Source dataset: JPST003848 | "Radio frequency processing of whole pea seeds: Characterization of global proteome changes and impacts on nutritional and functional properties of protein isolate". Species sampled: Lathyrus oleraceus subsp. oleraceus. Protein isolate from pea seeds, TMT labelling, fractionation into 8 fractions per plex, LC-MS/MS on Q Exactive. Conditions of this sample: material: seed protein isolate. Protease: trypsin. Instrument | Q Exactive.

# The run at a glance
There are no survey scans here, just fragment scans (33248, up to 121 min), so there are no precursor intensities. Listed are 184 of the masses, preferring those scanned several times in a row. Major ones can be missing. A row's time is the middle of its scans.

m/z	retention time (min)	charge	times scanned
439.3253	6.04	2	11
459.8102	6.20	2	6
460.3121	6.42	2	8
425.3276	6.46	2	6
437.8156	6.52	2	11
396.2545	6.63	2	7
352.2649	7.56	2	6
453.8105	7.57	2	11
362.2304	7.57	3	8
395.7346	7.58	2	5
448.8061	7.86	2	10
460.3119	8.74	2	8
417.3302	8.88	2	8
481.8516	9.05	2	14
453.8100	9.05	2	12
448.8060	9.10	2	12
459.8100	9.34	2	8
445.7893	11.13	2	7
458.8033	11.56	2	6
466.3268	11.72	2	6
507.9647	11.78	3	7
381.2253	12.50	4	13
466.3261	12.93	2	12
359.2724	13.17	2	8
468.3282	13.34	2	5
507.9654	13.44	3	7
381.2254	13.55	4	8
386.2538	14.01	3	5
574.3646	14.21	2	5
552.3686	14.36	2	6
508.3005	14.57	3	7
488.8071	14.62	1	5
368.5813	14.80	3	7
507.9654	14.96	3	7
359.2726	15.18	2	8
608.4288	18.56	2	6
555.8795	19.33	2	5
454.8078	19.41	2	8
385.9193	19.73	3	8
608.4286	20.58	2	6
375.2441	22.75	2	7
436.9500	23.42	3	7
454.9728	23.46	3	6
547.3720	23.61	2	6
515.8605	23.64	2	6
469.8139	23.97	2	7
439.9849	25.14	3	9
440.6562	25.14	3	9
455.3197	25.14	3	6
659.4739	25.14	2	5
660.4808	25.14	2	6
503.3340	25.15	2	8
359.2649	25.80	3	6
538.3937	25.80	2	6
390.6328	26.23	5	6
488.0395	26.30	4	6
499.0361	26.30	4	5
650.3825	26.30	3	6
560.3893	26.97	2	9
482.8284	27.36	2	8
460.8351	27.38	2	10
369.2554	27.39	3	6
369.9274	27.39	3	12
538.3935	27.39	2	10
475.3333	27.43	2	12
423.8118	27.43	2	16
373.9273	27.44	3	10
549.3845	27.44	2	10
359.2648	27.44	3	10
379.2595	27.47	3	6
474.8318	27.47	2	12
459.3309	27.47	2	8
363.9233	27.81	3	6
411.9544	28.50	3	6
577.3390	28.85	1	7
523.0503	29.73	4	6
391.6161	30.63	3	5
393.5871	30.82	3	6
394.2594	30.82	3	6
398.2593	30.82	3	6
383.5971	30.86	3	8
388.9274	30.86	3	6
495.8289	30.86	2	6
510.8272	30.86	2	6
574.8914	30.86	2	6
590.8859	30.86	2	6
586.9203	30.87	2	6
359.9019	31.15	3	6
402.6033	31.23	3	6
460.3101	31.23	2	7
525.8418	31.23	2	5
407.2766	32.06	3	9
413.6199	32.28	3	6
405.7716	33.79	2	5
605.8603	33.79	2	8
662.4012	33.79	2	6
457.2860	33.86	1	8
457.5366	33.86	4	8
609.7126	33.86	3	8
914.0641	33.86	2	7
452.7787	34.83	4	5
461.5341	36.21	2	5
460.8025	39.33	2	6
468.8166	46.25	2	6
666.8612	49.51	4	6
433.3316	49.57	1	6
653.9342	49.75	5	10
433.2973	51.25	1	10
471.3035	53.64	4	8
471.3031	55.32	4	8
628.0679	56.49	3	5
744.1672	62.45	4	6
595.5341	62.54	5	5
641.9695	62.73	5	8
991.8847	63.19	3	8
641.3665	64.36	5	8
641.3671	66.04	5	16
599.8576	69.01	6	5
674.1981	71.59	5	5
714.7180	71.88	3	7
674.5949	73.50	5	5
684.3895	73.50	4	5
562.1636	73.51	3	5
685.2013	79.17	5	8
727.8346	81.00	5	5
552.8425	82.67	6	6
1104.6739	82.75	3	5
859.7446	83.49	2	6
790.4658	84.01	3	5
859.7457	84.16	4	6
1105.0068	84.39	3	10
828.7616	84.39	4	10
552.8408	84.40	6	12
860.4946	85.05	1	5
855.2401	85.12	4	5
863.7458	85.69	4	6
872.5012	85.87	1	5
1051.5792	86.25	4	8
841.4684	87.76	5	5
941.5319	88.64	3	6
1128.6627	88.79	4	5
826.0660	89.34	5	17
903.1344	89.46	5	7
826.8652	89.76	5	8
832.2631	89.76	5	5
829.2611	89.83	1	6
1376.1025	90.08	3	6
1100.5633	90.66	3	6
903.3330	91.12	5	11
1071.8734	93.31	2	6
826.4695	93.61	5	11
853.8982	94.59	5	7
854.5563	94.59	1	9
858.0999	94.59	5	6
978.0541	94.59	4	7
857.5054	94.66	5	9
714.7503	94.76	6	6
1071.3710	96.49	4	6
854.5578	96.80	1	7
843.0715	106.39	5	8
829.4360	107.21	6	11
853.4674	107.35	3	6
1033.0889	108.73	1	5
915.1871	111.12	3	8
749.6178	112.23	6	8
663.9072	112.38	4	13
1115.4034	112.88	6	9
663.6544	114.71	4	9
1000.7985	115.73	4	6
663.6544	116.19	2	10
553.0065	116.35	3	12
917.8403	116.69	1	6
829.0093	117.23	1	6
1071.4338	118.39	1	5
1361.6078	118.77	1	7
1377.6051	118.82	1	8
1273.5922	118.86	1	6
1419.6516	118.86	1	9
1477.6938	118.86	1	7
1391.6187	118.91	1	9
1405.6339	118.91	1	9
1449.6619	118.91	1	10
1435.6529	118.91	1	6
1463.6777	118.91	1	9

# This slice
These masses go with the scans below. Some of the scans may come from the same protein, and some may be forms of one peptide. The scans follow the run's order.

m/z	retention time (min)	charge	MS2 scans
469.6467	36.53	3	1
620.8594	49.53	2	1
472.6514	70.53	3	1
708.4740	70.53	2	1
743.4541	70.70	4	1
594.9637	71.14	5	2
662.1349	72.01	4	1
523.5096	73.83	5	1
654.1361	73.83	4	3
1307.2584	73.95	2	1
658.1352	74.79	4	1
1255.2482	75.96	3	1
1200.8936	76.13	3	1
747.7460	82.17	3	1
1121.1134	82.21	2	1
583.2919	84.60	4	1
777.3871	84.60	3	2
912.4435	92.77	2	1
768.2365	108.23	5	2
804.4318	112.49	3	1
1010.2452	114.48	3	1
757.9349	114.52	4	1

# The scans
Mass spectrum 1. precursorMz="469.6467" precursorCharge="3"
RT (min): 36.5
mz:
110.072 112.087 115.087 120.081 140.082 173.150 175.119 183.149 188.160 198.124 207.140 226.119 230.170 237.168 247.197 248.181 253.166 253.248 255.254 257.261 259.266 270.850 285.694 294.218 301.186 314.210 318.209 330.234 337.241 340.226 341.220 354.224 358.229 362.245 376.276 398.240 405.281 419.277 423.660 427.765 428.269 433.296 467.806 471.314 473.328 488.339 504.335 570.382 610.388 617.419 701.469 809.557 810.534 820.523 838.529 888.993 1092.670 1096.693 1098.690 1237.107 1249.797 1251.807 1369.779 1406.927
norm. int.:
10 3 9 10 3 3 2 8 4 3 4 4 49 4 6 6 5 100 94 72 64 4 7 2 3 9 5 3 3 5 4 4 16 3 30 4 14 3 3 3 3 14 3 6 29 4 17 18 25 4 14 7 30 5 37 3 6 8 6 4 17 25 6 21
Assigned peaks: 376.276 (y1 +K[+229.1629]); 473.328 (y2 +P); 237.168 (y2++); 570.382 (y3 +P); 285.694 (y3++); 358.229 (b1 +[+229.1629]-Q); 471.314 (b2 +L); 314.210 (b3++ +R); 419.277 (b5++ +PI); 467.806 (b6++ +P); 610.388 (b3-NH3); 354.224 (b4-NH3++); 820.523 (b5-NH3); 330.234 (a1); 1406.927 (p); 112.087 (imm(R-NH3)); 230.170 (tag ion)
Candidates, best first:
1. [+229.1629]-QLRPIPPK[+229.1629], confident, 99%
Protein: Agenet domain-containing protein (KIW84_064185, A0A9D4WD99)

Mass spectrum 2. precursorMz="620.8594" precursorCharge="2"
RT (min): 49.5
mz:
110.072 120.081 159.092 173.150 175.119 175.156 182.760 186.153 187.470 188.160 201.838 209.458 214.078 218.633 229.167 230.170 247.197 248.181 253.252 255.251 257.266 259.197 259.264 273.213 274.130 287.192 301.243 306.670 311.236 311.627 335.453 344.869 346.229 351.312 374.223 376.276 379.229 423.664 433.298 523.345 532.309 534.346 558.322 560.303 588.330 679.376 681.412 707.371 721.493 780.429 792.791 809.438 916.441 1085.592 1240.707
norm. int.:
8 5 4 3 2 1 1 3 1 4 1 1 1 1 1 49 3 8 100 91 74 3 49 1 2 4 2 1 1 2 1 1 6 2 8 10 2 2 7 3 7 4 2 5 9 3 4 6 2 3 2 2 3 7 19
Assigned peaks: 376.276 (y1 +K[+229.1629]); 433.298 (y2 +G); 534.346 (y3 +T); 681.412 (y4 +F); 287.192 (b1 +[+229.1629]-G); 374.223 (b2 +S); 560.303 (b3 +W); 707.371 (b4 +F); 259.197 (a1); 346.229 (a2); 532.309 (a3); 679.376 (a4); 1240.707 (p); 120.081 (imm(F)); 159.092 (imm(W)); 230.170 (tag ion)
Candidates, best first:
1. [+229.1629]-GSWFTGK[+229.1629], probable, 90%
Protein: Agenet domain-containing protein (KIW84_064185, A0A9D4WD99)

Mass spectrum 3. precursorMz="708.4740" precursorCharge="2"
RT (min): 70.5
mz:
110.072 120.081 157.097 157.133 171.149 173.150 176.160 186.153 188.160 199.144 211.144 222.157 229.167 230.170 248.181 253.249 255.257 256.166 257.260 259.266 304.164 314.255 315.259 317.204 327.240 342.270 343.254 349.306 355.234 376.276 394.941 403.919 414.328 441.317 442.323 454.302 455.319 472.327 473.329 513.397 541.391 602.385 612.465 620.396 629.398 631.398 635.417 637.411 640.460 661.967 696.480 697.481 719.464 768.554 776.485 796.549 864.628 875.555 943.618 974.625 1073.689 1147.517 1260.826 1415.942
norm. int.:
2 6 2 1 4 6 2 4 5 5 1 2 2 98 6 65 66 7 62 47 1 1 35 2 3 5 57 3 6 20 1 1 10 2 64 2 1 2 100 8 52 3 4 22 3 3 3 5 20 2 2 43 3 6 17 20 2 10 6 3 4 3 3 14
Assigned peaks: 376.276 (y1 +K[+229.1629]); 473.329 (y2 +P); 620.396 (y3 +F); 719.464 (y4 +V); 776.485 (y5 +G); 875.555 (y6 +V); 974.625 (y7 +V); 1073.689 (y8 +V); 343.254 (b1 +[+229.1629]-I); 442.323 (b2 +V); 541.391 (b3 +V); 640.460 (b4 +V); 697.481 (b5 +G); 796.549 (b6 +V); 943.618 (b7 +F); 455.319 (y2-H2O); 602.385 (y3-H2O); 315.259 (a1); 414.328 (a2); 513.397 (a3); 612.465 (a4); 768.554 (a6); 1415.942 (p); 157.097 (internal VG); 171.149 (internal VV-CO); 199.144 (internal VV); 256.166 (internal VVG); 304.164 (internal GVF); 355.234 (internal VVVG); 120.081 (imm(F)); 230.170 (tag ion)
Candidates, best first:
1. [+229.1629]-IVVVGVFPK[+229.1629], confident, 99%
Protein: Protein disulfide-isomerase (KIW84_052612, A0A9D4WP68)

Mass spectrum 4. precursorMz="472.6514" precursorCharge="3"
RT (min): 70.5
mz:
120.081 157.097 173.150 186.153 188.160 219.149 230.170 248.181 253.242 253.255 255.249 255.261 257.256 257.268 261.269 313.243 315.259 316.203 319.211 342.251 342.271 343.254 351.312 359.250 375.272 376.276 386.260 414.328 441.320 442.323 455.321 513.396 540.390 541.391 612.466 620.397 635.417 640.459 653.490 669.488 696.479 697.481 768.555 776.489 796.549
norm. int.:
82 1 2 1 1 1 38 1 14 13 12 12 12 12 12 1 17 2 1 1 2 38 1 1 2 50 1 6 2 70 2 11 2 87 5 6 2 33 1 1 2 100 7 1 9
Same neutral mass as scan 3, in a different charge state and at about the same time. Shared peaks include scan 3's b2, b3, b4, b5, b6, y1, y3 and y5.
Assigned peaks: 376.276 (y1 +K[+229.1629]); 620.397 (y3 +FP); 776.489 (y5 +GV); 343.254 (b1 +[+229.1629]-I); 442.323 (b2 +V); 541.391 (b3 +V); 640.459 (b4 +V); 697.481 (b5 +G); 796.549 (b6 +V); 359.250 (y1-NH3); 455.321 (y2-H2O); 315.259 (a1); 414.328 (a2); 513.396 (a3); 612.466 (a4); 669.488 (a5); 768.555 (a6); 157.097 (internal VG); 120.081 (imm(F)); 230.170 (tag ion)
Candidates, best first:
1. [+229.1629]-IVVVGVFPK[+229.1629], confident, 99%
Protein: Protein disulfide-isomerase (KIW84_052612, A0A9D4WP68)

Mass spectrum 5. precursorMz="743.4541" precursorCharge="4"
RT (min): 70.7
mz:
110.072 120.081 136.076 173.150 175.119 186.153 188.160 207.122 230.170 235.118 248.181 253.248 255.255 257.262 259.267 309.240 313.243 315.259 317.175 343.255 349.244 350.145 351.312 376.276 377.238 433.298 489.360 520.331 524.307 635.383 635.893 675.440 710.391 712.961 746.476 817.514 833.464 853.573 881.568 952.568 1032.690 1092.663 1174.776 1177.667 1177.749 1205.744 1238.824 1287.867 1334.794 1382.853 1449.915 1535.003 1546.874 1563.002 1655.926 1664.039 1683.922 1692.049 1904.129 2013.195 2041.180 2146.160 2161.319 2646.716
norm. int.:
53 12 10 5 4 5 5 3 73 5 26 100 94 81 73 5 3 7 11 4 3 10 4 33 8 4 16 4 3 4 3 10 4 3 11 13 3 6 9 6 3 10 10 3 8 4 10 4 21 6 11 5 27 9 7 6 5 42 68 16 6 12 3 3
Assigned peaks: 376.276 (y1 +K[+229.1629]); 489.360 (y2 +L); 675.440 (y3 +W); 746.476 (y4 +A); 817.514 (y5 +A); 881.568 (b3 +[+229.1629]-K[+229.1629]FF); 1238.824 (b4 +K[+229.1629]); 1449.915 (b6 +PN); 1563.002 (b7 +L); 1692.049 (b8 +E); 1904.129 (b10 +PD); 952.568 (b10++); 635.383 (b10+++); 2041.180 (b11 +H); 853.573 (a3); 1535.003 (a7); 2013.195 (a11); 350.145 (internal PDH); 110.072 (imm(H)); 120.081 (imm(F)); 230.170 (tag ion)
Candidates, best first:
1. [+229.1629]-K[+229.1629]FFK[+229.1629]PNLEPDHLAAWLK[+229.1629], confident, 98%
Protein: Protein disulfide-isomerase (KIW84_052612, A0A9D4WP68)

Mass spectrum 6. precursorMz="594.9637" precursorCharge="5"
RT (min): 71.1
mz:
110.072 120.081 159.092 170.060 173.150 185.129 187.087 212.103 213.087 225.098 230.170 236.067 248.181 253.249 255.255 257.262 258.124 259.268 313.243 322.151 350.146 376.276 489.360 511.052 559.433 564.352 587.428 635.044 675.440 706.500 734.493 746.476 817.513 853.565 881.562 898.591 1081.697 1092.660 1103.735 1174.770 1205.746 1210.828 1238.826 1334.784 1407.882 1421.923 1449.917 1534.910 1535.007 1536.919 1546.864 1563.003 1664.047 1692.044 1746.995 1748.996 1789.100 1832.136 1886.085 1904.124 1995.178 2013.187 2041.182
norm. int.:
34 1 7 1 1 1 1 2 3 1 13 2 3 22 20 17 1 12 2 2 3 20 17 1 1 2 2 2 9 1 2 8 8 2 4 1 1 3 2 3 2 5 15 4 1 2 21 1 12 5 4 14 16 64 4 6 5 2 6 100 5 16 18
Same neutral mass as scan 5, at another charge and at about the same time. The peaks in common include that scan's b8, b10, b11, y1, y2, y3, y4 and y5.
Assigned peaks: 376.276 (y1 +K[+229.1629]); 489.360 (y2 +L); 675.440 (y3 +W); 746.476 (y4 +A); 817.513 (y5 +A); 587.428 (b1 +[+229.1629]-K[+229.1629]); 734.493 (b2 +F); 881.562 (b3 +F); 1238.826 (b4 +K[+229.1629]); 1449.917 (b6 +PN); 1563.003 (b7 +L); 1692.044 (b8 +E); 1789.100 (b9 +P); 1904.124 (b10 +D); 2041.182 (b11 +H); 559.433 (a1); 706.500 (a2); 853.565 (a3); 1210.828 (a4); 1421.923 (a6); 1535.007 (a7); 1664.047 (a8); 2013.187 (a11); 185.129 (internal LA); 212.103 (internal PN); 213.087 (internal PD); 258.124 (internal AW); 350.146 (internal PDH); 110.072 (imm(H)); 120.081 (imm(F)); 159.092 (imm(W)); 230.170 (tag ion)
Candidates, best first:
1. [+229.1629]-K[+229.1629]FFK[+229.1629]PNLEPDHLAAWLK[+229.1629], confident, 99%
Protein: Protein disulfide-isomerase (KIW84_052612, A0A9D4WP68)

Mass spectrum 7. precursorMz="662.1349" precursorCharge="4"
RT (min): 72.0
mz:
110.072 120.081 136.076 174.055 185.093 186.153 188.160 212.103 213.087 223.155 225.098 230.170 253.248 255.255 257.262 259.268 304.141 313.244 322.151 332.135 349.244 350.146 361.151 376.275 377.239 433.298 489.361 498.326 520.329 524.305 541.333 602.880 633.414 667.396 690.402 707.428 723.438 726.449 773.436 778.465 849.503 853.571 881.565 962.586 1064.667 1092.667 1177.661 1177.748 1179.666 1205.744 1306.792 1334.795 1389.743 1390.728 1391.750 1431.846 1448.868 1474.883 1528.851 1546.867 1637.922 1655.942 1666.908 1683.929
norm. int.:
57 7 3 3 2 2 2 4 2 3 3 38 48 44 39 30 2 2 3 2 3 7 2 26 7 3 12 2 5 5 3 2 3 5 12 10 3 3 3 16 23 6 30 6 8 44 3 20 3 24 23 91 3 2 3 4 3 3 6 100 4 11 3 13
Assigned peaks: 376.275 (y1 +K[+229.1629]); 489.361 (y2 +L); 707.428 (y3 +W[+31.9898]); 778.465 (y4 +A); 849.503 (y5 +A); 962.586 (y6 +L); 377.239 (b1 +[+229.1629]-F); 524.305 (b2 +F); 881.565 (b3 +K[+229.1629]); 1092.667 (b5 +PN); 1205.744 (b6 +L); 1334.795 (b7 +E); 1431.846 (b8 +P); 1546.867 (b9 +D); 1683.929 (b10 +H); 690.402 (y3-NH3); 1528.851 (b9-H2O); 1666.908 (b10-NH3); 349.244 (a1); 853.571 (a3); 1064.667 (a5); 1177.748 (a6); 1306.792 (a7); 1655.942 (a10); 185.093 (internal PD-CO); 212.103 (internal PN); 213.087 (internal PD); 350.146 (internal PDH); 361.151 (internal AAW[+31.9898]); 110.072 (imm(H)); 120.081 (imm(F)); 230.170 (tag ion)
Candidates, best first:
1. [+229.1629]-FFK[+229.1629]PNLEPDHLAAW[+31.9898]LK[+229.1629], probable, 90%
Protein: Protein disulfide-isomerase (KIW84_052612, A0A9D4WP68)

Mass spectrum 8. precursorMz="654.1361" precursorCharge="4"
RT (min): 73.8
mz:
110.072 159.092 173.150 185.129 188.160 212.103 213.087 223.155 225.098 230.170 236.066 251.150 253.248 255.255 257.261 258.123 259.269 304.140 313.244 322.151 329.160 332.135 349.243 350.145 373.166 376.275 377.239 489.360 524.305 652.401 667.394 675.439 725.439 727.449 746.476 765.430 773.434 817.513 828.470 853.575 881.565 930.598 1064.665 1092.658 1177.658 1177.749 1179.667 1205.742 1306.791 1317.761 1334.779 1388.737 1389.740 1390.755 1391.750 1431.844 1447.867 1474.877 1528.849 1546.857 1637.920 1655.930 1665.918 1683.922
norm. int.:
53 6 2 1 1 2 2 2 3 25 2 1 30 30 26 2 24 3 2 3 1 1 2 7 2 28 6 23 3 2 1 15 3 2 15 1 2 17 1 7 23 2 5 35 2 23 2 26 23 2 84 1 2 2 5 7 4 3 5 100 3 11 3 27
Against scan 7, the neutral mass is about 32.00 Da lighter. Shared peaks include scan 7's b5, b6, b7, b8, b9, b10, y1 and y2. Shifted by that mass: that scan's y3 to 675.439, y4 to 746.476, y5 to 817.513, y6 to 930.598.
Assigned peaks: 376.275 (y1 +K[+229.1629]); 489.360 (y2 +L); 675.439 (y3 +W); 746.476 (y4 +A); 817.513 (y5 +A); 930.598 (y6 +L); 377.239 (b1 +[+229.1629]-F); 524.305 (b2 +F); 881.565 (b3 +K[+229.1629]); 1092.658 (b5 +PN); 1205.742 (b6 +L); 1334.779 (b7 +E); 1431.844 (b8 +P); 1546.857 (b9 +D); 1683.922 (b10 +H); 1391.750 (y10-NH3); 1317.761 (b7-NH3); 1528.849 (b9-H2O); 765.430 (b9-NH3++); 1665.918 (b10-H2O); 349.243 (a1); 853.575 (a3); 1064.665 (a5); 1177.749 (a6); 1306.791 (a7); 1655.930 (a10); 185.129 (internal LA); 212.103 (internal PN); 213.087 (internal PD); 223.155 (internal HL-CO); 251.150 (internal HL); 258.123 (internal AW); 329.160 (internal AAW); 350.145 (internal PDH); 110.072 (imm(H)); 159.092 (imm(W)); 230.170 (tag ion)
Candidates, best first:
1. [+229.1629]-FFK[+229.1629]PNLEPDHLAAWLK[+229.1629], confident, 99%
Protein: Protein disulfide-isomerase (KIW84_052612, A0A9D4WP68)

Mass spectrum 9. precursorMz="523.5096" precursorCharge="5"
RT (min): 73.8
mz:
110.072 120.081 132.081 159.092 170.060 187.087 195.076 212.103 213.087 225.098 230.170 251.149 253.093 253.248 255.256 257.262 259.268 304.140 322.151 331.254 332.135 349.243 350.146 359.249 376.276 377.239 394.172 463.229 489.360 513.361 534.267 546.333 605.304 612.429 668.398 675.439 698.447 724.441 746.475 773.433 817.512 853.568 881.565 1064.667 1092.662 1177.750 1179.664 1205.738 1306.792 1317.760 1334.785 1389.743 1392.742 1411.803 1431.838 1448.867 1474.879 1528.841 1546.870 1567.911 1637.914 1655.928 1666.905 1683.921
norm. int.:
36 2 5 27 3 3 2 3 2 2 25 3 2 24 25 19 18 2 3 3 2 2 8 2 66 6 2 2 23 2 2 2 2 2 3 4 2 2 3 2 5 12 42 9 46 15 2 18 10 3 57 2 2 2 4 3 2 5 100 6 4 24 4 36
Same neutral mass as scan 8, in a different charge state and at about the same time. Recurring here: scan 8's b8, b9, b10, y1, y2, y3, y4 and y5.
Assigned peaks: 376.276 (y1 +K[+229.1629]); 489.360 (y2 +L); 675.439 (y3 +W); 746.475 (y4 +A); 817.512 (y5 +A); 377.239 (b1 +[+229.1629]-F); 881.565 (b3 +FK[+229.1629]); 1092.662 (b5 +PN); 1205.738 (b6 +L); 1334.785 (b7 +E); 1431.838 (b8 +P); 1546.870 (b9 +D); 1683.921 (b10 +H); 359.249 (y1-NH3); 1317.760 (b7-NH3); 1666.905 (b10-NH3); 349.243 (a1); 853.568 (a3); 1064.667 (a5); 1177.750 (a6); 1306.792 (a7); 1655.928 (a10); 212.103 (internal PN); 213.087 (internal PD); 225.098 (internal DH-CO); 251.149 (internal HL); 253.093 (internal DH); 350.146 (internal PDH); 463.229 (internal PDHL); 534.267 (internal PDHLA); 605.304 (internal PDHLAA); 110.072 (imm(H)); 120.081 (imm(F)); 159.092 (imm(W)); 230.170 (tag ion)
Candidates, best first:
1. [+229.1629]-FFK[+229.1629]PNLEPDHLAAWLK[+229.1629], confident, 99%
Protein: Protein disulfide-isomerase (KIW84_052612, A0A9D4WP68)

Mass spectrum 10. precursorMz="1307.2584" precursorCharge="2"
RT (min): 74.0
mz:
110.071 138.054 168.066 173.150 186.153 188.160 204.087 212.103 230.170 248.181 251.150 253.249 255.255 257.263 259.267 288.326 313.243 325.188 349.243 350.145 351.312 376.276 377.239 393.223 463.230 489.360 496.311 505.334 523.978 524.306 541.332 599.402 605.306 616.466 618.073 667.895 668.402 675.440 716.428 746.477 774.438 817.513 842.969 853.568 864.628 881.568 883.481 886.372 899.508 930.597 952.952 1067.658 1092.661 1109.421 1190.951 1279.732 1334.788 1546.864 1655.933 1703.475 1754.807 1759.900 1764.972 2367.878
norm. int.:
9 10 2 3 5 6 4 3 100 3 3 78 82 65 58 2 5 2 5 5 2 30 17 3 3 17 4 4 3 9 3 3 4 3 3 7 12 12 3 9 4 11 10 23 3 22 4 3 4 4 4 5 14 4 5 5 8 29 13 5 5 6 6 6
Same neutral mass as scan 9, in a different charge state and at about the same time. Recurring here: scan 9's b5, b7, b9, y1, y2, y3, y4 and y5.
Assigned peaks: 376.276 (y1 +K[+229.1629]); 489.360 (y2 +L); 675.440 (y3 +W); 746.477 (y4 +A); 817.513 (y5 +A); 930.597 (y6 +L); 1067.658 (y7 +H); 1279.732 (y9 +PD); 377.239 (b1 +[+229.1629]-F); 524.306 (b2 +F); 881.568 (b3 +K[+229.1629]); 1092.661 (b5 +PN); 1334.788 (b7 +LE); 716.428 (b8++ +P); 1546.864 (b9 +D); 349.243 (a1); 496.311 (a2); 853.568 (a3); 325.188 (internal PNL); 350.145 (internal PDH); 393.223 (internal HLAA); 463.230 (internal PDHL); 605.306 (internal PDHLAA); 110.071 (imm(H)); 230.170 (tag ion)
Candidates, best first:
1. [+229.1629]-FFK[+229.1629]PNLEPDHLAAWLK[+229.1629], confident, 99%
Protein: Protein disulfide-isomerase (KIW84_052612, A0A9D4WP68)

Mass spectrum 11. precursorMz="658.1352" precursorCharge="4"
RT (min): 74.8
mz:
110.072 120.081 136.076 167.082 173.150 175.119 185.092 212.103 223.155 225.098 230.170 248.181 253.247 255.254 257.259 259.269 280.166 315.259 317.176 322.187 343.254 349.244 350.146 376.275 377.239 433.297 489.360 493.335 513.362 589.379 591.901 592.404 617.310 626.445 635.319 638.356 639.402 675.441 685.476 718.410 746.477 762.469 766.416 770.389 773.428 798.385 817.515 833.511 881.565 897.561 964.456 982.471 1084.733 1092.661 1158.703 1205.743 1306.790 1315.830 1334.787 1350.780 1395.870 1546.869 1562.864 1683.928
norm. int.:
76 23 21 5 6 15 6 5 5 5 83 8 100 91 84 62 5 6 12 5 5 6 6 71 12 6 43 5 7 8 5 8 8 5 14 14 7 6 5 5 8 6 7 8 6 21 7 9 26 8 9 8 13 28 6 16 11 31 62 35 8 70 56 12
Assigned peaks: 376.275 (y1 +K[+229.1629]); 489.360 (y2 +L); 675.441 (y3 +W); 746.477 (y4 +A); 817.515 (y5 +A); 377.239 (b1 +[+229.1629]-F); 881.565 (b3 +FK[+229.1629]); 1092.661 (b5 +PN); 1205.743 (b6 +L); 1334.787 (b7 +E); 1546.869 (b9 +PD); 349.244 (a1); 1306.790 (a7); 110.072 (imm(H)); 120.081 (imm(F)); 230.170 (tag ion)
Candidates, best first:
1. [+229.1629]-FFK[+229.1629]PNLEPDH[+15.9949]LAAWLK[+229.1629], unlikely, 35%
2. [+229.1629]-FFK[+229.1629]PNLEP[+15.9949]DHLAAWLK[+229.1629], unlikely, 25%
3. other, possible, 40%
These differ only in where the modification sits.
Protein: Protein disulfide-isomerase (KIW84_052612, A0A9D4WP68), if the peptide is right

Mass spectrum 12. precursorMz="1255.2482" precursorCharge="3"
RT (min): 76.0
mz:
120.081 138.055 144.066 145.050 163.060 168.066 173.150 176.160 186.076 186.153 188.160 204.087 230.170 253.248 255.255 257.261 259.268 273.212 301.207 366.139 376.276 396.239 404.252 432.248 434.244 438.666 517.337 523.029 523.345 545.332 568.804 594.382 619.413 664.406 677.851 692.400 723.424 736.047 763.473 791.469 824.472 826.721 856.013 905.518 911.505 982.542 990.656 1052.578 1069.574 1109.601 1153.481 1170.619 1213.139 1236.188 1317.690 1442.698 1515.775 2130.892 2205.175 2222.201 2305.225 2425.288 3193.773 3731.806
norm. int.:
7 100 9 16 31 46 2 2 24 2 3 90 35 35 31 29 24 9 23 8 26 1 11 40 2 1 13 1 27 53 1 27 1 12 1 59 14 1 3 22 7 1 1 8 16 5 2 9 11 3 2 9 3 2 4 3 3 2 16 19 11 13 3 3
Assigned peaks: 376.276 (y1 +K[+229.1629]); 523.345 (y2 +F); 594.382 (y3 +A); 723.424 (y4 +E); 824.472 (y5 +T); 911.505 (y6 +S); 982.542 (y7 +A); 1069.574 (y8 +S); 1170.619 (y9 +T); 1317.690 (y10 +F); 301.207 (b1 +[+229.1629]-A); 432.248 (b2 +M); 545.332 (b3 +L); 692.400 (b4 +F); 791.469 (b5 +V); 905.518 (b6 +N); 1052.578 (b7 +F); 273.212 (a1); 404.252 (a2); 517.337 (a3); 664.406 (a4); 763.473 (a5); 138.055 (HexNAc fragment); 144.066 (HexNAc fragment); 168.066 (HexNAc-2H2O); 186.076 (HexNAc-H2O); 204.087 (HexNAc); 366.139 (HexHexNAc); 1213.139 (Y1++); 2222.201 (Y0); 2425.288 (Y1); 120.081 (imm(F)); 230.170 (tag ion)
Candidates, best first:
1. [+229.1629]-AMLFVN[+1540.5285]FTSASTEAFK[+229.1629] at M+1, probable, 90%
Protein: Protein disulfide-isomerase (KIW84_052612, A0A9D4WP68)

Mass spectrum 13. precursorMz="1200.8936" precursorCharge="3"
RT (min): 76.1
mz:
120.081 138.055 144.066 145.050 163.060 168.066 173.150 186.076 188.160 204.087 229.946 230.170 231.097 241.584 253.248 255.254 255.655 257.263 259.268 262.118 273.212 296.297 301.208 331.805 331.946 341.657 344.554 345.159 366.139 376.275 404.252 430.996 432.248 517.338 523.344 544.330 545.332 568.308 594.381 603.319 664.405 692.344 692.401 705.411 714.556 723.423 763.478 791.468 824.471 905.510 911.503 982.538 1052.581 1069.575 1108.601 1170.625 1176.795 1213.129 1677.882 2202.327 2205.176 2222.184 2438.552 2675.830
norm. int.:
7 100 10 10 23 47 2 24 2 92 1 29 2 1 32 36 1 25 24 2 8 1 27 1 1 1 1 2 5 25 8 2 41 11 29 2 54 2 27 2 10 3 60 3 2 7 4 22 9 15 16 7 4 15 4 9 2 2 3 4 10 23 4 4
Assigned peaks: 376.275 (y1 +K[+229.1629]); 523.344 (y2 +F); 594.381 (y3 +A); 723.423 (y4 +E); 824.471 (y5 +T); 911.503 (y6 +S); 982.538 (y7 +A); 1069.575 (y8 +S); 1170.625 (y9 +T); 1677.882 (y13); 301.208 (b1 +[+229.1629]-A); 432.248 (b2 +M); 545.332 (b3 +L); 692.401 (b4 +F); 791.468 (b5 +V); 905.510 (b6 +N); 1052.581 (b7 +F); 705.411 (y4-H2O); 273.212 (a1); 404.252 (a2); 517.338 (a3); 664.405 (a4); 763.478 (a5); 138.055 (HexNAc fragment); 144.066 (HexNAc fragment); 168.066 (HexNAc-2H2O); 186.076 (HexNAc-H2O); 204.087 (HexNAc); 366.139 (HexHexNAc); 1213.129 (Y1++); 2222.184 (Y0); 231.097 (internal TE); 262.118 (internal NF); 120.081 (imm(F)); 230.170 (tag ion)
Candidates, best first:
1. [+229.1629]-AMLFVN[+1378.4757]FTSASTEAFK[+229.1629], probable, 90%
Protein: Protein disulfide-isomerase (KIW84_052612, A0A9D4WP68)

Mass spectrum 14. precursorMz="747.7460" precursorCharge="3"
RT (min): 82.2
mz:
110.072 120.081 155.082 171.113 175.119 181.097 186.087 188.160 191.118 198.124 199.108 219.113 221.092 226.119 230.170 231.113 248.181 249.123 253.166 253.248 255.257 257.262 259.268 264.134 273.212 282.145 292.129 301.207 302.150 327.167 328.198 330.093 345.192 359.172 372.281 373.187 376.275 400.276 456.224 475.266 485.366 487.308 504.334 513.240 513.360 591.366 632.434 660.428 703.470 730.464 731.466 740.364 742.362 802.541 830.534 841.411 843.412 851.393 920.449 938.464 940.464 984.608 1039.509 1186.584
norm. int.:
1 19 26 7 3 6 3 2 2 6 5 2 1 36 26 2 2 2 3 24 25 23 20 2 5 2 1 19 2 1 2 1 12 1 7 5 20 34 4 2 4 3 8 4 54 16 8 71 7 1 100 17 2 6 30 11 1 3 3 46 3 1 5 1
Assigned peaks: 376.275 (y1 +K[+229.1629]); 504.334 (y2 +Q); 591.366 (y3 +S); 740.364 (y4 +C[+45.9877]); 841.411 (y5 +T); 938.464 (y6 +P); 1039.509 (y7 +T); 1186.584 (y8 +F); 301.207 (b1 +[+229.1629]-A); 400.276 (b2 +V); 513.360 (b3 +L); 660.428 (b4 +F); 731.466 (b5 +A); 830.534 (b6 +V); 984.608 (b8 +PG); 487.308 (y2-NH3); 920.449 (y6-H2O); 273.212 (a1); 372.281 (a2); 485.366 (a3); 632.434 (a4); 703.470 (a5); 802.541 (a6); 155.082 (internal PG); 171.113 (internal AV); 181.097 (internal TP-H2O); 191.118 (internal FA-CO); 199.108 (internal TP); 219.113 (internal FA); 226.119 (internal PGA); 231.113 (internal FT-H2O); 249.123 (internal FT); 373.187 (internal PGAF); 120.081 (imm(F)); 230.170 (tag ion)
Candidates, best first:
1. [+229.1629]-AVLFAVPGAFTPTC[+45.9877]SQK[+229.1629], probable, 90%
Protein: Glutaredoxin-dependent peroxiredoxin (KIW84_031438, A0A9D5AXF8)

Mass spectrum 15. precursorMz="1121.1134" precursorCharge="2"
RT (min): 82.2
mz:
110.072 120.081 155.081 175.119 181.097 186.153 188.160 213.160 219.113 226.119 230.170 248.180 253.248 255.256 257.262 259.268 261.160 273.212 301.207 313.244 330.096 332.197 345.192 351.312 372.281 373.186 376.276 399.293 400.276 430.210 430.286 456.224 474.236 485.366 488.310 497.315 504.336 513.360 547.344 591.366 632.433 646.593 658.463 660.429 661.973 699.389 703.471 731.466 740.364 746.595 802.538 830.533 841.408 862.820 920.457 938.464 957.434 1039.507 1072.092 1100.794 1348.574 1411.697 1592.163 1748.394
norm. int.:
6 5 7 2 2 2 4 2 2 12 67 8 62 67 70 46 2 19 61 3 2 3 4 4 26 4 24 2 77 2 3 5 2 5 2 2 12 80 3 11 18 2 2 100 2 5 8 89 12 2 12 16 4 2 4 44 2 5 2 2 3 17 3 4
The same neutral mass as scan 14, in a different charge state and at about the same time. Recurring here: that scan's b6, y1, y2, y3, y4, y5, y6 and y7.
Assigned peaks: 376.276 (y1 +K[+229.1629]); 504.336 (y2 +Q); 591.366 (y3 +S); 740.364 (y4 +C[+45.9877]); 841.408 (y5 +T); 938.464 (y6 +P); 1039.507 (y7 +T); 1411.697 (y11); 301.207 (b1 +[+229.1629]-A); 400.276 (b2 +V); 513.360 (b3 +L); 660.429 (b4 +F); 731.466 (b5 +A); 830.533 (b6 +V); 920.457 (y6-H2O); 273.212 (a1); 372.281 (a2); 485.366 (a3); 632.433 (a4); 703.471 (a5); 802.538 (a6); 155.081 (internal PG); 213.160 (internal VL); 219.113 (internal FA); 226.119 (internal PGA); 261.160 (internal LF); 332.197 (internal LFA); 373.186 (internal PGAF); 474.236 (internal PGAFT); 120.081 (imm(F)); 230.170 (tag ion)
Candidates, best first:
1. [+229.1629]-AVLFAVPGAFTPTC[+45.9877]SQK[+229.1629], probable, 90%
Protein: Glutaredoxin-dependent peroxiredoxin (KIW84_031438, A0A9D5AXF8)

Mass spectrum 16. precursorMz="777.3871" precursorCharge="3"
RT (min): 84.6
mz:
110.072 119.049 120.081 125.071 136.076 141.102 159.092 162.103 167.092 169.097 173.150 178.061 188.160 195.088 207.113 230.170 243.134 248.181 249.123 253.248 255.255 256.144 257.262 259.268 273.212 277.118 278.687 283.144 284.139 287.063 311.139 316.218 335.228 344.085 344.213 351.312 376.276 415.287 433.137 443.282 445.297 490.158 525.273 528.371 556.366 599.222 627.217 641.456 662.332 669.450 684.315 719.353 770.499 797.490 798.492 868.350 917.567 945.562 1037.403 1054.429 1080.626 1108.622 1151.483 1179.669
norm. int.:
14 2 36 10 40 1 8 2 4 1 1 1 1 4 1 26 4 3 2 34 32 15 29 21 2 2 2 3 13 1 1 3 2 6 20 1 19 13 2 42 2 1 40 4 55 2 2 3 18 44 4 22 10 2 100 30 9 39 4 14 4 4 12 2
Assigned peaks: 376.276 (y1 +K[+229.1629]); 525.273 (y2 +C[+45.9877]); 662.332 (y3 +H); 719.353 (y4 +G); 868.350 (y5 +C[+45.9877]); 1054.429 (y6 +W); 1151.483 (y7 +P); 344.213 (b1 +[+229.1629]-N); 443.282 (b2 +V); 556.366 (b3 +L); 669.450 (b4 +L); 798.492 (b5 +E); 945.562 (b6 +F); 1108.622 (b7 +Y); 1179.669 (b8 +A); 1037.403 (y6-NH3); 316.218 (a1); 415.287 (a2); 528.371 (a3); 641.456 (a4); 770.499 (a5); 917.567 (a6); 1080.626 (a7); 141.102 (internal AP-CO); 167.092 (internal GH-CO); 169.097 (internal AP); 195.088 (internal GH); 243.134 (internal LE); 249.123 (internal EF-CO); 256.144 (internal PW-CO); 277.118 (internal EF); 283.144 (internal FY-CO); 284.139 (internal PW); 287.063 (internal HC[+45.9877]); 311.139 (internal FY); 344.085 (internal C[+45.9877]GH); 433.137 (internal PWC[+45.9877]); 490.158 (internal PWC[+45.9877]G); 627.217 (internal PWC[+45.9877]GH); 110.072 (imm(H)); 120.081 (imm(F)); 136.076 (imm(Y)); 159.092 (imm(W)); 230.170 (tag ion)
Candidates, best first:
1. [+229.1629]-NVLLEFYAPWC[+45.9877]GHC[+45.9877]K[+229.1629], probable, 90%
Protein: Protein disulfide-isomerase (KIW84_052612, A0A9D4WP68)

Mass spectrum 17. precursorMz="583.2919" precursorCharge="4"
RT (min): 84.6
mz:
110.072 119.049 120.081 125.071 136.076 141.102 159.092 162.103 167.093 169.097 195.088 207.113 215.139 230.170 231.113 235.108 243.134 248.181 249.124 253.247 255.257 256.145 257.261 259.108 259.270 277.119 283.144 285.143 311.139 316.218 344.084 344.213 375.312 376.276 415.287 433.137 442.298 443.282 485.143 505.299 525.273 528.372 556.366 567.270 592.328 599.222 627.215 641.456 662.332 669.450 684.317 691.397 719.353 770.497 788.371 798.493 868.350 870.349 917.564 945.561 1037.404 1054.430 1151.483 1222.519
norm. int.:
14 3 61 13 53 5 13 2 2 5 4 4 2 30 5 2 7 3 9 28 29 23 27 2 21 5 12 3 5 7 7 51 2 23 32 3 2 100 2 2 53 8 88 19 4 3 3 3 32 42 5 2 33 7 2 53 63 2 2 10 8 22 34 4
Same neutral mass as scan 16, in a different charge state and at about the same time. The peaks in common include that scan's b6, y1, y2, y3, y4, y5, y6 and y7.
Assigned peaks: 376.276 (y1 +K[+229.1629]); 525.273 (y2 +C[+45.9877]); 662.332 (y3 +H); 719.353 (y4 +G); 868.350 (y5 +C[+45.9877]); 1054.430 (y6 +W); 1151.483 (y7 +P); 1222.519 (y8 +A); 344.213 (b1 +[+229.1629]-N); 443.282 (b2 +V); 556.366 (b3 +L); 669.450 (b4 +L); 798.493 (b5 +E); 945.561 (b6 +F); 1037.404 (y6-NH3); 316.218 (a1); 415.287 (a2); 528.372 (a3); 641.456 (a4); 770.497 (a5); 917.564 (a6); 141.102 (internal AP-CO); 167.093 (internal GH-CO); 169.097 (internal AP); 195.088 (internal GH); 207.113 (internal YA-CO); 215.139 (internal LE-CO); 235.108 (internal YA); 243.134 (internal LE); 249.124 (internal EF-CO); 259.108 (internal EF-H2O); 277.119 (internal EF); 283.144 (internal FY-CO); 311.139 (internal FY); 344.084 (internal C[+45.9877]GH); 433.137 (internal PWC[+45.9877]); 627.215 (internal PWC[+45.9877]GH); 110.072 (imm(H)); 120.081 (imm(F)); 136.076 (imm(Y)); 159.092 (imm(W)); 230.170 (tag ion)
Candidates, best first:
1. [+229.1629]-NVLLEFYAPWC[+45.9877]GHC[+45.9877]K[+229.1629], probable, 90%
Protein: Protein disulfide-isomerase (KIW84_052612, A0A9D4WP68)

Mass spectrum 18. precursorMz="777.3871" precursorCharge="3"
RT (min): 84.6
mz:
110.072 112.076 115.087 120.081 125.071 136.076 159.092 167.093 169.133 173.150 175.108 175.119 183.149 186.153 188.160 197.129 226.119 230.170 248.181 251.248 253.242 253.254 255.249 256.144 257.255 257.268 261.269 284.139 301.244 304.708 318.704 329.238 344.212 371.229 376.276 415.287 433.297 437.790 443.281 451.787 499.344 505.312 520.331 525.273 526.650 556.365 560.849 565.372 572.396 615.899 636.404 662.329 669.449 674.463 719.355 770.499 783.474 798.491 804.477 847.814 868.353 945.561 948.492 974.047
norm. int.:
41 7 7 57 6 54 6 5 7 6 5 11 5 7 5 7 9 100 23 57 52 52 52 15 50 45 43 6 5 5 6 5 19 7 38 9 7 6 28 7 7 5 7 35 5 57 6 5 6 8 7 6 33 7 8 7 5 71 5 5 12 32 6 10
Same precursor as scan 16 and at about the same time. The peaks in common include scan 16's b4, b5, b6, y1, y2, y3, y4 and y5.
Assigned peaks: 376.276 (y1 +K[+229.1629]); 525.273 (y2 +C[+45.9877]); 662.329 (y3 +H); 719.355 (y4 +G); 868.353 (y5 +C[+45.9877]); 344.212 (b1 +[+229.1629]-N); 443.281 (b2 +V); 556.365 (b3 +L); 669.449 (b4 +L); 798.491 (b5 +E); 945.561 (b6 +F); 415.287 (a2); 770.499 (a5); 256.144 (internal PW-CO); 284.139 (internal PW); 110.072 (imm(H)); 120.081 (imm(F)); 136.076 (imm(Y)); 159.092 (imm(W)); 230.170 (tag ion)
Candidates, best first:
1. [+229.1629]-NVLLEFYAPWC[+45.9877]GHC[+45.9877]K[+229.1629], probable, 90%
Protein: Protein disulfide-isomerase (KIW84_052612, A0A9D4WP68)

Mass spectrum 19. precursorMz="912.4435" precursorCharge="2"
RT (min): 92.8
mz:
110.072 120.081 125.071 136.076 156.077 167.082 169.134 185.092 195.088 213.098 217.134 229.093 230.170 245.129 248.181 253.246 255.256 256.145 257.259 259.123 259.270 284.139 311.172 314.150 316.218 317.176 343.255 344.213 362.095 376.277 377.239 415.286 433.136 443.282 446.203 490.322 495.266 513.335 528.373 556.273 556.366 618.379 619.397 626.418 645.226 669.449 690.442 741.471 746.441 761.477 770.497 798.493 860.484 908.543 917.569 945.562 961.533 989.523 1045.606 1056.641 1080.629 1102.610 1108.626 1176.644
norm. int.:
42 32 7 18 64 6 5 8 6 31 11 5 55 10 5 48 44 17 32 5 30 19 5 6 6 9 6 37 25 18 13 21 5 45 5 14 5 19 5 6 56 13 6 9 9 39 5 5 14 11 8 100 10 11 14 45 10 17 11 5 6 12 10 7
Against scan 17, this peptide measures about 506.27 Da lighter. Shared peaks include scan 17's b1, b2, b3, b4, b5 and b6. Shifted by that mass: scan 17's y7 to 645.226 (y5 here).
Assigned peaks: 156.077 (y1 +H); 213.098 (y2 +G); 362.095 (y3 +C[+45.9877]); 645.226 (y5 +PW); 344.213 (b1 +[+229.1629]-N); 443.282 (b2 +V); 556.366 (b3 +L); 669.449 (b4 +L); 798.493 (b5 +E); 945.562 (b6 +F); 1108.626 (b7 +Y); 195.088 (y2-H2O); 316.218 (a1); 415.286 (a2); 528.373 (a3); 770.497 (a5); 917.569 (a6); 1080.629 (a7); 256.145 (internal PW-CO); 284.139 (internal PW); 433.136 (internal PWC[+45.9877]); 110.072 (imm(H)); 120.081 (imm(F)); 136.076 (imm(Y)); 230.170 (tag ion)
Candidates, best first:
1. [+229.1629]-NVLLEFYAPWC[+45.9877]GH, probable, 90%
Protein: Protein disulfide-isomerase (KIW84_052612, A0A9D4WP68)

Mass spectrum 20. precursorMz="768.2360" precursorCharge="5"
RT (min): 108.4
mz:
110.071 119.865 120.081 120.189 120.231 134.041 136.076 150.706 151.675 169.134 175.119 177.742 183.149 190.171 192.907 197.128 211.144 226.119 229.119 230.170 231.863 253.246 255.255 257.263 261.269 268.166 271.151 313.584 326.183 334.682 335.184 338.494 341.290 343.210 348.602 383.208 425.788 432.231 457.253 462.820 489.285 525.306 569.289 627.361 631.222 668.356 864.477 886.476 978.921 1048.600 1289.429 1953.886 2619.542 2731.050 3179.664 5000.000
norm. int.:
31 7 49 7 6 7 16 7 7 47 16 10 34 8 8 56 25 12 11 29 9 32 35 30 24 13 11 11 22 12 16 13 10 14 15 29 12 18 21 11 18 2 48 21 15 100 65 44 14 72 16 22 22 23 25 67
Assigned peaks: 175.119 (y1 +R); 343.210 (y3 +PA); 457.253 (y4 +N); 627.361 (y6 +GI); 886.476 (y9 +TGT); 432.231 (b2 +[+229.1629]-DS); 569.289 (b3 +H); 668.356 (b4 +V); 334.682 (b4++); 383.208 (b5++ +P); 864.477 (b6 +V); 489.285 (b7++ +L); 1048.600 (b8 +A); 326.183 (y3-NH3); 169.134 (internal VP-CO); 183.149 (internal PL-CO); 197.128 (internal VP); 211.144 (internal PL); 268.166 (internal PIG); 110.071 (imm(H)); 120.081 (imm(F)); 230.170 (tag ion)
Candidates, best first:
1. [+229.1629]-DSHVPVLAPLPIGFAVFMVHLATIPVTGTGINPAR, probable, 90%
Protein: Aquaporin PIP2-7 (PIP2-2, W0M6C5)

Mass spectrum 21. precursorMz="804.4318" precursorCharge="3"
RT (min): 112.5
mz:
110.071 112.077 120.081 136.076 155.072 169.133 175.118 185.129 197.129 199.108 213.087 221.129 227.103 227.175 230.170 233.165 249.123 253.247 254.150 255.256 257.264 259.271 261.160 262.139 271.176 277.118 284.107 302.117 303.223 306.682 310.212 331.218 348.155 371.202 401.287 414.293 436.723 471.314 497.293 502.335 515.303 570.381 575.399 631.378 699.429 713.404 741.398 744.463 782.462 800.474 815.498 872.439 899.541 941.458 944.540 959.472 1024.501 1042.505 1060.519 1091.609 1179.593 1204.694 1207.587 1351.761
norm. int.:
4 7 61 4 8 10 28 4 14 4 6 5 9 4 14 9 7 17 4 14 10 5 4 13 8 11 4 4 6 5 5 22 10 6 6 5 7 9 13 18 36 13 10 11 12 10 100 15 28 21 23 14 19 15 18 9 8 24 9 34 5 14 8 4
Assigned peaks: 175.118 (y1 +R); 401.287 (y3 +LL); 502.335 (y4 +T); 631.378 (y5 +E); 744.463 (y6 +I); 815.498 (y7 +A); 944.540 (y8 +E); 1091.609 (y9 +F); 1204.694 (y10 +I); 1351.761 (y11 +F); 331.218 (b1 +[+229.1629]-T); 515.303 (b3 +PS); 741.398 (b5 +PE); 872.439 (b6 +M); 959.472 (b7 +S); 1060.519 (b8 +T); 1207.587 (b9 +F); 271.176 (y2-NH3); 497.293 (b3-H2O); 941.458 (b7-H2O); 1042.505 (b8-H2O); 303.223 (a1); 713.404 (a5); 1179.593 (a9); 185.129 (internal AI); 199.108 (internal PE-CO); 221.129 (internal TF-CO); 227.103 (internal PE); 227.175 (internal LL); 233.165 (internal FI-CO); 249.123 (internal TF); 261.160 (internal FI); 277.118 (internal FE); 348.155 (internal FEA); 120.081 (imm(F)); 230.170 (tag ion)
Candidates, best first:
1. [+229.1629]-TPSPEMSTFIFEAIETLLR, confident, 99%
Protein: Beta-adaptin-like protein (KIW84_074116, A0A9D4VQP4)

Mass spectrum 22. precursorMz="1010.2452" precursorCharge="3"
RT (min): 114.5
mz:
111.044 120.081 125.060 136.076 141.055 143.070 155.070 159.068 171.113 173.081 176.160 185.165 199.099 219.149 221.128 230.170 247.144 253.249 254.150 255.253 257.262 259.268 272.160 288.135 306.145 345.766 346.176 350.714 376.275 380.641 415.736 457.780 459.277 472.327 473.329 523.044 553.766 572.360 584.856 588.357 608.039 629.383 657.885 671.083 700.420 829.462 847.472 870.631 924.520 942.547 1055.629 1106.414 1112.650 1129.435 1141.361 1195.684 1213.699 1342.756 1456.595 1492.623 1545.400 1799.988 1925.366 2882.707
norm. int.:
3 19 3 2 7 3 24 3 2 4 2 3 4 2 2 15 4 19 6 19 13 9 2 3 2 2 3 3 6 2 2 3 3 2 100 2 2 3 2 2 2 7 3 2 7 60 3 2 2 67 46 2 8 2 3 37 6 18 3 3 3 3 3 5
Assigned peaks: 376.275 (y1 +K[+229.1629]); 473.329 (y2 +P); 588.357 (y3 +D); 847.472 (y6 +SAT); 459.277 (b3 +[+229.1629]-GTA); 572.360 (b4 +L); 629.383 (b5 +G); 700.420 (b6 +A); 829.462 (b7 +E); 942.547 (b8 +I); 1055.629 (b9 +I); 1112.650 (b10 +G); 1213.699 (b11 +T); 1195.684 (b11-H2O); 1342.756 (b12-H2O); 171.113 (internal LG); 219.149 (internal FV-CO); 247.144 (internal FV); 254.150 (internal IGT-H2O); 272.160 (internal IGT); 288.135 (internal GTF-H2O); 306.145 (internal GTF); 120.081 (imm(F)); 136.076 (imm(Y)); 230.170 (tag ion)
Candidates, best first:
1. [+229.1629]-GTALGAEIIGTFVLVYTVFSATDPK[+229.1629], confident, 99%
Protein: Aquaporin PIP2-7 (PIP2-2, W0M6C5)

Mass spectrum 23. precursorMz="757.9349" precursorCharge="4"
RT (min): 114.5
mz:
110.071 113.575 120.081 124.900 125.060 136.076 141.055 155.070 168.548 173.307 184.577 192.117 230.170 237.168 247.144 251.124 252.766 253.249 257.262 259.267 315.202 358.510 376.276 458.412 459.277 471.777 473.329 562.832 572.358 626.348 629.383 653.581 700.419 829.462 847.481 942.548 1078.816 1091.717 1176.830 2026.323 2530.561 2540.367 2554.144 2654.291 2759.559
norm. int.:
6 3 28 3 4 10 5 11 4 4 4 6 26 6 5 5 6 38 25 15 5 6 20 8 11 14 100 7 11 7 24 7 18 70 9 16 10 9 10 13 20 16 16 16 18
The same neutral mass as scan 22, at another charge and at about the same time. Shared peaks include that scan's b4, b5, b6, b7, b8, y1, y2 and y6.
Assigned peaks: 376.276 (y1 +K[+229.1629]); 473.329 (y2 +P); 237.168 (y2++); 847.481 (y6); 459.277 (b3 +[+229.1629]-GTA); 572.358 (b4 +L); 629.383 (b5 +G); 700.419 (b6 +A); 829.462 (b7 +E); 942.548 (b8 +I); 247.144 (internal FV); 120.081 (imm(F)); 136.076 (imm(Y)); 230.170 (tag ion)
Candidates, best first:
1. [+229.1629]-GTALGAEIIGTFVLVYTVFSATDPK[+229.1629], probable, 90%
Protein: Aquaporin PIP2-7 (PIP2-2, W0M6C5)

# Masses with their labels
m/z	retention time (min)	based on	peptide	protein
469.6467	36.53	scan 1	[+229.1629]-QLRPIPPK[+229.1629]	Agenet domain-containing protein (A0A9D4WD99)
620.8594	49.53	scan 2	[+229.1629]-GSWFTGK[+229.1629]	Agenet domain-containing protein (A0A9D4WD99)
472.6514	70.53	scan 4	[+229.1629]-IVVVGVFPK[+229.1629]	Protein disulfide-isomerase (A0A9D4WP68)
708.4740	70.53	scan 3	[+229.1629]-IVVVGVFPK[+229.1629]	Protein disulfide-isomerase (A0A9D4WP68)
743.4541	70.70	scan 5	[+229.1629]-K[+229.1629]FFK[+229.1629]PNLEPDHLAAWLK[+229.1629]	Protein disulfide-isomerase (A0A9D4WP68)
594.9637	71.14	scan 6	[+229.1629]-K[+229.1629]FFK[+229.1629]PNLEPDHLAAWLK[+229.1629]	Protein disulfide-isomerase (A0A9D4WP68)
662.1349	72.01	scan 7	[+229.1629]-FFK[+229.1629]PNLEPDHLAAW[+31.9898]LK[+229.1629]	Protein disulfide-isomerase (A0A9D4WP68)
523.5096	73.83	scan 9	[+229.1629]-FFK[+229.1629]PNLEPDHLAAWLK[+229.1629]	Protein disulfide-isomerase (A0A9D4WP68)
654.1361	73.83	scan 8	[+229.1629]-FFK[+229.1629]PNLEPDHLAAWLK[+229.1629]	Protein disulfide-isomerase (A0A9D4WP68)
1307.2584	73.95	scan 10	[+229.1629]-FFK[+229.1629]PNLEPDHLAAWLK[+229.1629]	Protein disulfide-isomerase (A0A9D4WP68)
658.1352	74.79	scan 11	[+229.1629]-FFK[+229.1629]PNLEPDH[+15.9949]LAAWLK[+229.1629] (only a guess)	Protein disulfide-isomerase (A0A9D4WP68), if the peptide is right
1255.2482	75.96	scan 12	[+229.1629]-AMLFVN[+1540.5285]FTSASTEAFK[+229.1629] at M+1	Protein disulfide-isomerase (A0A9D4WP68)
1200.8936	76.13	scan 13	[+229.1629]-AMLFVN[+1378.4757]FTSASTEAFK[+229.1629]	Protein disulfide-isomerase (A0A9D4WP68)
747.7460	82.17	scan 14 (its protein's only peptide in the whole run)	[+229.1629]-AVLFAVPGAFTPTC[+45.9877]SQK[+229.1629]	Glutaredoxin-dependent peroxiredoxin (A0A9D5AXF8) (rests on one peptide)
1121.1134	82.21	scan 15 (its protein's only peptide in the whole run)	[+229.1629]-AVLFAVPGAFTPTC[+45.9877]SQK[+229.1629]	Glutaredoxin-dependent peroxiredoxin (A0A9D5AXF8) (rests on one peptide)
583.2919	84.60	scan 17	[+229.1629]-NVLLEFYAPWC[+45.9877]GHC[+45.9877]K[+229.1629]	Protein disulfide-isomerase (A0A9D4WP68)
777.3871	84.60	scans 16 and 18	[+229.1629]-NVLLEFYAPWC[+45.9877]GHC[+45.9877]K[+229.1629]	Protein disulfide-isomerase (A0A9D4WP68)
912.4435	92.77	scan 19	[+229.1629]-NVLLEFYAPWC[+45.9877]GH	Protein disulfide-isomerase (A0A9D4WP68)
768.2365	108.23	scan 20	[+229.1629]-DSHVPVLAPLPIGFAVFMVHLATIPVTGTGINPAR	PIP2-2
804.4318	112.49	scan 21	[+229.1629]-TPSPEMSTFIFEAIETLLR	Beta-adaptin-like protein (A0A9D4VQP4)
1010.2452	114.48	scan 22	[+229.1629]-GTALGAEIIGTFVLVYTVFSATDPK[+229.1629]	PIP2-2
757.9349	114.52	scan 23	[+229.1629]-GTALGAEIIGTFVLVYTVFSATDPK[+229.1629]	PIP2-2

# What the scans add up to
- Scans 1 and 2: 2 peptides of Agenet domain-containing protein (KIW84_064185, A0A9D4WD99). These scans cover residues 34-40 and 75-82 of its 319 residues.
- Scans 3, 4, 5, 6, 7, 8, 9, 10, 12, 13, 16, 17, 18 and 19: 6 peptides of Protein disulfide-isomerase (KIW84_052612, A0A9D4WP68). These scans cover residues 163-171, 271-286, 337-353 and 395-409 of its 510 residues. Scan 11 may belong here too.
- Scans 20, 22 and 23: 2 peptides of Aquaporin PIP2-7 (PIP2-2, W0M6C5). These scans cover residues 170-194 and 199-233 of its 287 residues.